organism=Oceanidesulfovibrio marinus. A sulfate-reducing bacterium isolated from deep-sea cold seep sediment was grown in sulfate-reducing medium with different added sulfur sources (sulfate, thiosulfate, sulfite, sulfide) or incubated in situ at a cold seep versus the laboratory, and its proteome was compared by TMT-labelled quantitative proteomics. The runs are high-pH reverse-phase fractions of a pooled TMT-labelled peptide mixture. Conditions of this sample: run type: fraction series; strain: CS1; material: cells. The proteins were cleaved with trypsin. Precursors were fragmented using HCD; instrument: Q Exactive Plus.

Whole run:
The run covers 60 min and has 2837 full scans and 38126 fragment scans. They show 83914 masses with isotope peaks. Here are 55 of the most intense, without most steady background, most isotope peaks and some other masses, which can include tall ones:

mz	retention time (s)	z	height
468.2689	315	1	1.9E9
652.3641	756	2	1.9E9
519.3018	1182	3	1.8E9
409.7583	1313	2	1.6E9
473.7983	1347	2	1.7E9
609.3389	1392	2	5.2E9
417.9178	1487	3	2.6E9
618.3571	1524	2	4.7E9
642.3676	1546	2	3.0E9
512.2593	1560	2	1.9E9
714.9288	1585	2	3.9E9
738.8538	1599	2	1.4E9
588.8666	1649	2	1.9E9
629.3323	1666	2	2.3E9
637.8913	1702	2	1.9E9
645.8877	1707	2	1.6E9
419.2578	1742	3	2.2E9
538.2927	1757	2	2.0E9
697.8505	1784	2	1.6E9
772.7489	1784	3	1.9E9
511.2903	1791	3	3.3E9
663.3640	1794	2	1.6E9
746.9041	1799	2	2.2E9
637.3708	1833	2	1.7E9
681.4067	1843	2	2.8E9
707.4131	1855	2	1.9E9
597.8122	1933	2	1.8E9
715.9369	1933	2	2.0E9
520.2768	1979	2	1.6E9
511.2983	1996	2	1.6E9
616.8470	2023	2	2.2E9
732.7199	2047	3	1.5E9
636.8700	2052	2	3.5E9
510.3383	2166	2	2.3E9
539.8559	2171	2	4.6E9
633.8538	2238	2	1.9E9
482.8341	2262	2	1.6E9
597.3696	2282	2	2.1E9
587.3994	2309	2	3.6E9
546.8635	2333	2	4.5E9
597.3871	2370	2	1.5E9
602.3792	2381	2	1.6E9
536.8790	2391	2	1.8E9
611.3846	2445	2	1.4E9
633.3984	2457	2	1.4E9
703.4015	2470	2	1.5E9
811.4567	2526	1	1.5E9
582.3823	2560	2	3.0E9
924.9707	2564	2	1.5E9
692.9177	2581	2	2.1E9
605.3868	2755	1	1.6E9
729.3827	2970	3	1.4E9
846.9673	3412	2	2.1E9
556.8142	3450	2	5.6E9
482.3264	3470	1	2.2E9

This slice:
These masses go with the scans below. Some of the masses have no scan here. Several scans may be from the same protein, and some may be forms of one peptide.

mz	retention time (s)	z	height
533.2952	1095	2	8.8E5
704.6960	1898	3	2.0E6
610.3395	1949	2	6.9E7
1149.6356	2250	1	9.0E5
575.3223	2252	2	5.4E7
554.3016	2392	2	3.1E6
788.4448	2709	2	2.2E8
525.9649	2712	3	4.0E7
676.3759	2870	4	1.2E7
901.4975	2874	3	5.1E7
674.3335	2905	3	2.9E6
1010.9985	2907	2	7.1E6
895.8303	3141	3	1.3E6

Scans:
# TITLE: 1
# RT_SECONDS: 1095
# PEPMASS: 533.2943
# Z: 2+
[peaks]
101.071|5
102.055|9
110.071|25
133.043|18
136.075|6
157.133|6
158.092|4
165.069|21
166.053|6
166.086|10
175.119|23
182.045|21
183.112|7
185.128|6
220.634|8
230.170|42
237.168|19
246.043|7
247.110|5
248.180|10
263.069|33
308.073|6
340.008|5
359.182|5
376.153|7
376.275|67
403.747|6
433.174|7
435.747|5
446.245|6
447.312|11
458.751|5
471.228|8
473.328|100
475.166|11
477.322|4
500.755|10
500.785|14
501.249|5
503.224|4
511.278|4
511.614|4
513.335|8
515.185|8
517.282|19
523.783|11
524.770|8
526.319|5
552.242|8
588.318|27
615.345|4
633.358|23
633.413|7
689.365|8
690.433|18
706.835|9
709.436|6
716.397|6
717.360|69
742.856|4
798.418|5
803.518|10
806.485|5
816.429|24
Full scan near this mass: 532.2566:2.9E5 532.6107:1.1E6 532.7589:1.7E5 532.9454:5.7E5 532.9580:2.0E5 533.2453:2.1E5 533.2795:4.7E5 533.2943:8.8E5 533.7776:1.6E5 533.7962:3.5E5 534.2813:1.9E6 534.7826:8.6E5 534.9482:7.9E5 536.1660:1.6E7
Shortlist:
1. DM(ox)LGVSAK(tmt) (confidence 99%)
Peak annotations:
230.17,cleaved tag
263.07,b2
376.15,b3
376.28,y1
433.17,b4
447.31,y2
633.41,y4
690.43,y5
803.52,y6

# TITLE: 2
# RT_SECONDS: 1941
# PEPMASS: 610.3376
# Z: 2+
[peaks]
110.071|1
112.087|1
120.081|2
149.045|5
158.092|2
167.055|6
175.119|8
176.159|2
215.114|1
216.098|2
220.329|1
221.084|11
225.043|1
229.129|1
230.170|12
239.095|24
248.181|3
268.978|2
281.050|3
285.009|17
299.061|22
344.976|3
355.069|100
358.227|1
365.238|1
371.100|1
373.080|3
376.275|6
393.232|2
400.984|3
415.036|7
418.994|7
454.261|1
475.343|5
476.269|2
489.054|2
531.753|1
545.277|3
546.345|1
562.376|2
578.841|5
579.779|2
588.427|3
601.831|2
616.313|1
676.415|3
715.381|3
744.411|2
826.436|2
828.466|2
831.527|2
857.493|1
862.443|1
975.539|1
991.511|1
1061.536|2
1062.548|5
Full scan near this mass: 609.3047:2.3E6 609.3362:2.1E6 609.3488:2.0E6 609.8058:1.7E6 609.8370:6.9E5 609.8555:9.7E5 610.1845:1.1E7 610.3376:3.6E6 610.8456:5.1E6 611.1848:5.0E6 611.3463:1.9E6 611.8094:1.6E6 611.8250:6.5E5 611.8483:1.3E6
Shortlist:
1. (tmt)-QGLSELMGR (confidence 90%)
Peak annotations:
112.09,Imm-R-NH3
158.09,y1-NH3
175.12,y1
215.11,y2-NH3
230.17,cleaved tag
358.23,b1
476.27,y4
601.83,precursor-NH3^2
744.41,b5
857.49,b6
862.44,y8

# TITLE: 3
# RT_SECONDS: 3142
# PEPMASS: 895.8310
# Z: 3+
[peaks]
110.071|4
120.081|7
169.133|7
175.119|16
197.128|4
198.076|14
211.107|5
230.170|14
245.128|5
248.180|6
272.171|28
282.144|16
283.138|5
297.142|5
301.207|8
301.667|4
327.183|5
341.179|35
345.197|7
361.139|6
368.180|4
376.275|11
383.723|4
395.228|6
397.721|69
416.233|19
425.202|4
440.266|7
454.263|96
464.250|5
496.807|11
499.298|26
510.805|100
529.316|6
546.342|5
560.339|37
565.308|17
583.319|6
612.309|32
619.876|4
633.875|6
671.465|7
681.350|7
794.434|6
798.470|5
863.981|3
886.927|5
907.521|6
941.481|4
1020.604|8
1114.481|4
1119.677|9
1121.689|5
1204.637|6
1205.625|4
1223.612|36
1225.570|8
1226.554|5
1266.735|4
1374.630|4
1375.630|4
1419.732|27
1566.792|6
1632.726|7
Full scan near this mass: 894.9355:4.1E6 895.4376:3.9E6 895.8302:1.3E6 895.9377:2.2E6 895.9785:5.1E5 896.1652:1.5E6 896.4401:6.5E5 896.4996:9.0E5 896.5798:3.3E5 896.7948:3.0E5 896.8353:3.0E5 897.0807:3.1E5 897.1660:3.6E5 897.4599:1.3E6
Shortlist:
1. (tmt)-N(deam)QAHLLLVFPVPGQAQQDGPGLR (confidence 95%)
Peak annotations:
110.07,Imm-H
120.08,Imm-F
169.13,internal-PV-CO
175.12,y1
197.13,internal-PV
230.17,cleaved tag
245.13,internal-FP
283.14,internal-PGQ
341.18,b4^2
345.20,b1
397.72,b5^2
454.26,b6^2
499.30,y5
510.81,b7^2
560.34,b8^2
612.31,y12^2
633.88,b9^2
681.35,b4
794.43,b5
907.52,b6
941.48,y9
1020.60,b7
1119.68,b8
1223.61,y12
1266.74,b9
1419.73,y14
1566.79,y15

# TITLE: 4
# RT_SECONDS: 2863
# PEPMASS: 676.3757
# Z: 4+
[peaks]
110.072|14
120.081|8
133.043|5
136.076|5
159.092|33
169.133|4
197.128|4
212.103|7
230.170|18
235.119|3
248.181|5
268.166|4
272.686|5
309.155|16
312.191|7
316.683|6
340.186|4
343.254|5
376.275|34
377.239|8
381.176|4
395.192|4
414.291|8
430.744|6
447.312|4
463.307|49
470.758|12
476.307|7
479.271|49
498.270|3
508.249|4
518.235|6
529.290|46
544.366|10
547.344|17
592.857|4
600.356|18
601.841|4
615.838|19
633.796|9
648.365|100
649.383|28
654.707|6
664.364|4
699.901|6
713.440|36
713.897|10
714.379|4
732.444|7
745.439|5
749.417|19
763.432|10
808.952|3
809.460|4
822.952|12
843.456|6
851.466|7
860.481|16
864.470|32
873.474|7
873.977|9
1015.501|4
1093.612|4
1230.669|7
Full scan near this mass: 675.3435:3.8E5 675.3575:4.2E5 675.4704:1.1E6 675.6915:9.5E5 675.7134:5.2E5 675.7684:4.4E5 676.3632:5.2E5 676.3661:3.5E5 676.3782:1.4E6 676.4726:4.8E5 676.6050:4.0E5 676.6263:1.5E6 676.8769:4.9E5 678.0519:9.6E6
Shortlist:
1. (tmt)-LADALPPGEHPVAFTPPNWSK(tmt) (confidence 99%)
Peak annotations:
110.07,Imm-H
120.08,Imm-F
159.09,Imm-W
169.13,internal-PV-CO
197.13,internal-PV
212.10,internal-PN
230.17,cleaved tag
235.12,internal-HP
268.17,internal-PVA
309.16,internal-PPN
316.68,y3-NH3^2
343.25,b1
376.28,y1
381.18,internal-PPGE
414.29,b2
430.74,y5^2
463.31,y2
470.76,y6-NH3^2
479.27,y6^2
518.24,internal-PPGEH
600.36,b4
615.84,b10^2
649.38,y3
664.36,b11^2
713.44,b5
713.90,b12^2
749.42,b13^2
763.43,y4
822.95,b14^2
843.46,y5-NH3
860.48,y5
864.47,b15-H2O^2
873.47,b15^2
873.98,b15^2 iso1
1093.61,b9
1230.67,b10

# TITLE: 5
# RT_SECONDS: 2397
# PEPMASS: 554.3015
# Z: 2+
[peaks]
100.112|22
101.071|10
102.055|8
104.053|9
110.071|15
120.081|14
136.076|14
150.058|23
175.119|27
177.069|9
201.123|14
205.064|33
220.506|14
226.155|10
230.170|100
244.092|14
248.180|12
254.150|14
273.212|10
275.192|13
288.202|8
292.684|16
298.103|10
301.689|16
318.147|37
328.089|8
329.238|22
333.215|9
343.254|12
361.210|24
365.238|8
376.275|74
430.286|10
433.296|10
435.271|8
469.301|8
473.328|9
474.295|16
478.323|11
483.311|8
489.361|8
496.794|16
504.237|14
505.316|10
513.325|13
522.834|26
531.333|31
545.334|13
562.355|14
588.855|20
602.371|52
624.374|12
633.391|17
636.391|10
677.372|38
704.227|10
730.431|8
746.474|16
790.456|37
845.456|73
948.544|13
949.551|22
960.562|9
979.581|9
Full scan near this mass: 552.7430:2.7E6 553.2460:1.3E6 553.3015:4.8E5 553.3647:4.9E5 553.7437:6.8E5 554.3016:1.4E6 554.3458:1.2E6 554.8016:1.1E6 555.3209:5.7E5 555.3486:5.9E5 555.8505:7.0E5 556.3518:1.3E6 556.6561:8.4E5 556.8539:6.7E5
Shortlist:
1. (tmt)-SLTAQDLM (confidence 95%)
Peak annotations:
101.07,Imm-Q
104.05,Imm-M
150.06,y1
230.17,cleaved tag
430.29,b2
513.33,b3-H2O
531.33,b3
602.37,b4
730.43,b5
845.46,b6

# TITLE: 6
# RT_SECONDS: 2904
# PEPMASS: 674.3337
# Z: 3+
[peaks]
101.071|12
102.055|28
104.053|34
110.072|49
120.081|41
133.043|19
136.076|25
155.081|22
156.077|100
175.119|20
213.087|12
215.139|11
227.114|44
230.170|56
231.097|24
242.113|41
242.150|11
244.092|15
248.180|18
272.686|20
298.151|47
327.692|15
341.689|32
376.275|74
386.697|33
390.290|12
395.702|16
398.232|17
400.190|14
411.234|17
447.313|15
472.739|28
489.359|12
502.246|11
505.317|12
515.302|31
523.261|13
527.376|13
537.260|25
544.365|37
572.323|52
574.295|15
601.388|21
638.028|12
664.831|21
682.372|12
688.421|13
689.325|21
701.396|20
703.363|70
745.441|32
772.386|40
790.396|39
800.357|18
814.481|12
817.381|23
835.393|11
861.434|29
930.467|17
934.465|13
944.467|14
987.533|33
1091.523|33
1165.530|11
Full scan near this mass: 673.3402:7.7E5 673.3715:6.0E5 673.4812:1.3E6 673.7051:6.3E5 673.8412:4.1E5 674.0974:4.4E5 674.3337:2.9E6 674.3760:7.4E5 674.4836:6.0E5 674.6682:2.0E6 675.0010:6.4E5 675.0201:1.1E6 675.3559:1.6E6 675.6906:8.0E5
Shortlist:
1. (tmt)-GIDGMSATEIQDYLAAH (confidence 99%)
Peak annotations:
101.07,Imm-Q
102.06,Imm-E
104.05,Imm-M
110.07,Imm-H
136.08,Imm-Y
156.08,y1
213.09,internal-TE-H2O
227.11,y2
230.17,cleaved tag
231.10,internal-TE
242.15,internal-IQ
244.09,internal-QD
298.15,y3
400.19,y7-H2O^2
411.23,y4
515.30,b3
572.32,b4
574.30,y5
689.33,y6
703.36,b5
772.39,b6-H2O
790.40,b6
800.36,y7-NH3
817.38,y7
861.43,b7
930.47,y8
944.47,b8-H2O
1091.52,b9

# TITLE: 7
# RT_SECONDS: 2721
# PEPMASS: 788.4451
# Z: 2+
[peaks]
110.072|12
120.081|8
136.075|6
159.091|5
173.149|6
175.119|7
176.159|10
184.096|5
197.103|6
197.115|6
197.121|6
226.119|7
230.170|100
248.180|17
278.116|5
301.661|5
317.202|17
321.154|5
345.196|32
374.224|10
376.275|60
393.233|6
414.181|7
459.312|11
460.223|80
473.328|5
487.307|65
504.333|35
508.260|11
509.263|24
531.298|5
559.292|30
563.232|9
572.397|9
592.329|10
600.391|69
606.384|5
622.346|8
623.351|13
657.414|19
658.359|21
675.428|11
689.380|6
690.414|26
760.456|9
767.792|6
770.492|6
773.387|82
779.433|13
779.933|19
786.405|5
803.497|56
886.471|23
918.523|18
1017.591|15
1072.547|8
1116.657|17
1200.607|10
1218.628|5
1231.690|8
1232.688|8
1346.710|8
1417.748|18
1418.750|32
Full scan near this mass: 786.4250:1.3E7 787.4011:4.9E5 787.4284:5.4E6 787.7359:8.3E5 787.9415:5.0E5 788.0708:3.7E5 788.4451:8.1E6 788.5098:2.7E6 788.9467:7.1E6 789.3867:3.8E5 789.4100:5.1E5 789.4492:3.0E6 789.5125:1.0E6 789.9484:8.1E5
Shortlist:
1. (tmt)-DDVVDLWQK(tmt) (confidence 99%)
Peak annotations:
159.09,Imm-W
230.17,cleaved tag
317.20,a1
345.20,b1
376.28,y1
460.22,b2
487.31,y2-NH3
504.33,y2
531.30,a3
559.29,b3
658.36,b4
690.41,y3
773.39,b5
779.43,precursor-H2O^2
779.93,precursor-NH3^2
803.50,y4
886.47,b6
918.52,y5
1017.59,y6
1072.55,b7
1116.66,y7
1200.61,b8
1231.69,y8
1232.69,y8 iso1

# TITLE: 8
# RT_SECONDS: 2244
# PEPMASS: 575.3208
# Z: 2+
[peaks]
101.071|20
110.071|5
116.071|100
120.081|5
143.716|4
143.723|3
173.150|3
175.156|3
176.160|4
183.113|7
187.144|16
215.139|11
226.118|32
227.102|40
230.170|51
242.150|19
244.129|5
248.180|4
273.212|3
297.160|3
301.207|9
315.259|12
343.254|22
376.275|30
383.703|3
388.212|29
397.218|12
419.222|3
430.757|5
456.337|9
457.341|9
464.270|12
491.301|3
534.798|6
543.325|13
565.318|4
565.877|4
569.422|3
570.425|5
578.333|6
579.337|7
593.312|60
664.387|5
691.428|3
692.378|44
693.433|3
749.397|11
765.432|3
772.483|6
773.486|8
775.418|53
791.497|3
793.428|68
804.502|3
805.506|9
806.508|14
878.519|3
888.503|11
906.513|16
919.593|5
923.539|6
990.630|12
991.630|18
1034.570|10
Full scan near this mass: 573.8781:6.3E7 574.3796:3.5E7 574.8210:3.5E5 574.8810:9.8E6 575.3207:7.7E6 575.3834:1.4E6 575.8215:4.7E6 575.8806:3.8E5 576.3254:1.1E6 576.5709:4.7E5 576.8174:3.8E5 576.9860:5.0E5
Shortlist:
1. (tmt)-AYEVTLQP (confidence 99%)
Peak annotations:
101.07,Imm-Q
116.07,y1
187.14,internal-TL-CO
215.14,internal-TL
226.12,y2-H2O
227.10,y2-NH3
230.17,cleaved tag
242.15,internal-LQ
244.13,y2
273.21,a1
301.21,b1
464.27,b2
565.32,a3
593.31,b3
664.39,a4
692.38,b4
765.43,a5
775.42,b5-H2O
793.43,b5
878.52,a6
888.50,b6-H2O
906.51,b6
1034.57,b7

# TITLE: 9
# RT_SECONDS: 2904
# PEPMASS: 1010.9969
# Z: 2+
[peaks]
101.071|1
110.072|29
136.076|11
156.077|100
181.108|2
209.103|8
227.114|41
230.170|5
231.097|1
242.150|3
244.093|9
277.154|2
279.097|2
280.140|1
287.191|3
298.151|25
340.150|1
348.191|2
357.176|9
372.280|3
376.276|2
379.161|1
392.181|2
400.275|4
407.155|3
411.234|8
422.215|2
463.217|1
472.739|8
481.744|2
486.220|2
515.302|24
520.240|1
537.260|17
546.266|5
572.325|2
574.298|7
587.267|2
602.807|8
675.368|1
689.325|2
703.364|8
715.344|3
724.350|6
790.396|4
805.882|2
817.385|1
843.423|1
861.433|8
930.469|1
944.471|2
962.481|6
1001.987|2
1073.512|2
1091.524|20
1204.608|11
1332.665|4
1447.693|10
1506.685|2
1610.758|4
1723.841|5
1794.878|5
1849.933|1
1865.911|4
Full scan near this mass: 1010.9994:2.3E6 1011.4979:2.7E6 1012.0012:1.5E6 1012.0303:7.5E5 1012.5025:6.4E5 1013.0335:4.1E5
The same neutral mass as scan 6, in a different charge state and at about the same time. The peaks in common include scan 6's y1, y2, y3, y4, y5, y6, y7 and y8.
Shortlist:
1. (tmt)-GIDGMSATEIQDYLAAH (confidence 99%)
Peak annotations:
101.07,Imm-Q
110.07,Imm-H
136.08,Imm-Y
156.08,y1
209.10,y2-H2O
227.11,y2
230.17,cleaved tag
231.10,internal-TE
242.15,internal-IQ
244.09,internal-QD
277.15,internal-YL
279.10,internal-DY
280.14,y3-H2O
287.19,b1
298.15,y3
348.19,internal-YLA
357.18,internal-IQD
372.28,a2
392.18,internal-DYL
400.28,b2
407.16,internal-QDY
411.23,y4
463.22,internal-DYLA
486.22,internal-EIQD
515.30,b3
520.24,internal-IQDY
572.33,b4
574.30,y5
675.37,a5
689.33,y6
703.36,b5
790.40,b6
817.39,y7
843.42,b7-H2O
861.43,b7
930.47,y8
944.47,b8-H2O
962.48,b8
1001.99,precursor-H2O^2
1073.51,b9-H2O
1091.52,b9
1204.61,b10
1332.67,b11
1447.69,b12
1506.69,y14
1610.76,b13
1723.84,b14
1794.88,b15
1865.91,b16

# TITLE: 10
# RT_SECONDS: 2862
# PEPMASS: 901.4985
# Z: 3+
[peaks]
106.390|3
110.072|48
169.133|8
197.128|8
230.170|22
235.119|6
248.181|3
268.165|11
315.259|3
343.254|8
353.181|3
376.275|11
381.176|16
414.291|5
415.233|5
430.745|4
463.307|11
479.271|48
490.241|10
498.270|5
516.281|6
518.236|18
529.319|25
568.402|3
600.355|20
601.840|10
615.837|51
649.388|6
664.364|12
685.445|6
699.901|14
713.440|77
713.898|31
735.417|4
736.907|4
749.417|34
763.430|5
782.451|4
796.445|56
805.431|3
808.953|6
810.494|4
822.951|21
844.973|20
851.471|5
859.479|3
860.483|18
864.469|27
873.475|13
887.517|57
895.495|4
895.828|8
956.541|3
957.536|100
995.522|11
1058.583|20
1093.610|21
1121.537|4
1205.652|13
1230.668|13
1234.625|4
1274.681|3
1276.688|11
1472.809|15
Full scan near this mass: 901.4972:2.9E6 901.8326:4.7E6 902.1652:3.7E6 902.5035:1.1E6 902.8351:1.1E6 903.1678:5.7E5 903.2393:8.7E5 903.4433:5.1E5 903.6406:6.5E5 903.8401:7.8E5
Same neutral mass as scan 4, in a different charge state and at about the same time. The peaks in common include scan 4's b15^2, y1, y2, y3, y4, y5, y5^2 and y6^2.
Shortlist:
1. (tmt)-LADALPPGEHPVAFTPPNWSK(tmt) (confidence 99%)
Peak annotations:
110.07,Imm-H
169.13,internal-PV-CO
197.13,internal-PV
230.17,cleaved tag
235.12,internal-HP
268.17,internal-PVA
315.26,a1
343.25,b1
376.28,y1
381.18,internal-PPGE
414.29,b2
415.23,internal-PVAF
430.75,y5^2
463.31,y2
479.27,y6^2
516.28,internal-PVAFT
518.24,internal-PPGEH
529.32,b3
600.36,b4
615.84,b10^2
649.39,y3
664.36,b11^2
685.45,a5
713.44,b5
713.90,b12^2
736.91,y11^2
749.42,b13^2
763.43,y4
805.43,y12^2
810.49,b6
822.95,b14^2
860.48,y5
864.47,b15-H2O^2
873.48,b15^2
895.50,precursor-H2O^3
895.83,precursor-NH3^3
957.54,y6
995.52,y16^2
1058.58,y7
1093.61,b9
1205.65,y8
1230.67,b10
1276.69,y9
1472.81,y11

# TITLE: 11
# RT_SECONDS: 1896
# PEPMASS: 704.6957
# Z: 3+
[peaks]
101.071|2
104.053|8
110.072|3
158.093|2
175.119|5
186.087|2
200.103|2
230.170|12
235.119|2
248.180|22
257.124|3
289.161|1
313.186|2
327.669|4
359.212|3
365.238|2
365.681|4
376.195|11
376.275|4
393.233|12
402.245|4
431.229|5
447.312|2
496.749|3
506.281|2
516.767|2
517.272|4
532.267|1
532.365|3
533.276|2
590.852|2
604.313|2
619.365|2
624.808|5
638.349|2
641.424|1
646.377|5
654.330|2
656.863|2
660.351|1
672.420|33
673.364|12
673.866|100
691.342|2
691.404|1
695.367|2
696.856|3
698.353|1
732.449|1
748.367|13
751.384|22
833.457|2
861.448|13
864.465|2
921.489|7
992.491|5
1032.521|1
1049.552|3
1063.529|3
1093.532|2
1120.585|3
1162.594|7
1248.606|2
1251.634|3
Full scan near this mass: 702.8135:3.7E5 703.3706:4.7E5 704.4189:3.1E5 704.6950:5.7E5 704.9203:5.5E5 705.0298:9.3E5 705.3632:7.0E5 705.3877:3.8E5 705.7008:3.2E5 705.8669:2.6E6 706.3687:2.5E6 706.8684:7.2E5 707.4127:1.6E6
Shortlist:
1. (tmt)-SSEASGLMAQGLPHDLNR (confidence 99%)
Peak annotations:
101.07,Imm-Q
104.05,Imm-M
110.07,Imm-H
158.09,y1-NH3
175.12,y1
186.09,internal-QG
200.10,internal-AQ
230.17,cleaved tag
235.12,internal-PH
257.12,internal-AQG
289.16,y2
327.67,y5^2
376.20,y6^2
402.25,y3
516.77,y9-NH3^2
517.27,y4
533.28,b3
604.31,b4
654.33,y5
691.34,b5
748.37,b6
751.38,y6
833.46,a7
861.45,b7
864.47,y7
921.49,y8
992.49,b8
1032.52,y9-NH3
1049.55,y9
1063.53,b9
1120.59,y10
1248.61,b11
1251.63,y11

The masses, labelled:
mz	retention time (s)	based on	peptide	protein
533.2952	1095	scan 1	DM(ox)LGVSAK(tmt)	Insulinase family protein (A0ABX6NDZ7)
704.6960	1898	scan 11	(tmt)-SSEASGLMAQGLPHDLNR	Insulinase family protein (A0ABX6NDZ7)
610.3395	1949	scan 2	(tmt)-QGLSELMGR	Insulinase family protein (A0ABX6NDZ7)
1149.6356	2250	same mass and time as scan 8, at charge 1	(tmt)-AYEVTLQP	Insulinase family protein (A0ABX6NDZ7)
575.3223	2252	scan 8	(tmt)-AYEVTLQP	Insulinase family protein (A0ABX6NDZ7)
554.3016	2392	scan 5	(tmt)-SLTAQDLM	Insulinase family protein (A0ABX6NDZ7)
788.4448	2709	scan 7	(tmt)-DDVVDLWQK(tmt)	Insulinase family protein (A0ABX6NDZ7)
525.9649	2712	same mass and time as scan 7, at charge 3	(tmt)-DDVVDLWQK(tmt)	Insulinase family protein (A0ABX6NDZ7)
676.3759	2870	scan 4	(tmt)-LADALPPGEHPVAFTPPNWSK(tmt)	Insulinase family protein (A0ABX6NDZ7)
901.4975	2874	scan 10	(tmt)-LADALPPGEHPVAFTPPNWSK(tmt)	Insulinase family protein (A0ABX6NDZ7)
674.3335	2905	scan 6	(tmt)-GIDGMSATEIQDYLAAH	Insulinase family protein (A0ABX6NDZ7)
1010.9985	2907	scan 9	(tmt)-GIDGMSATEIQDYLAAH	Insulinase family protein (A0ABX6NDZ7)
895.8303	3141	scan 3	(tmt)-N(deam)QAHLLLVFPVPGQAQQDGPGLR	Insulinase family protein (A0ABX6NDZ7)

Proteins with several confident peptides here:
- Scans 1, 2, 3, 4, 5, 6, 7, 8, 9, 10 and 11: 9 peptides of Insulinase family protein (E8L03_07705, A0ABX6NDZ7). These scans cover residues 538-546, 551-567, 578-585, 665-673, 699-719, 731-753, 850-867, 875-882 and 894-901 of its 901 residues.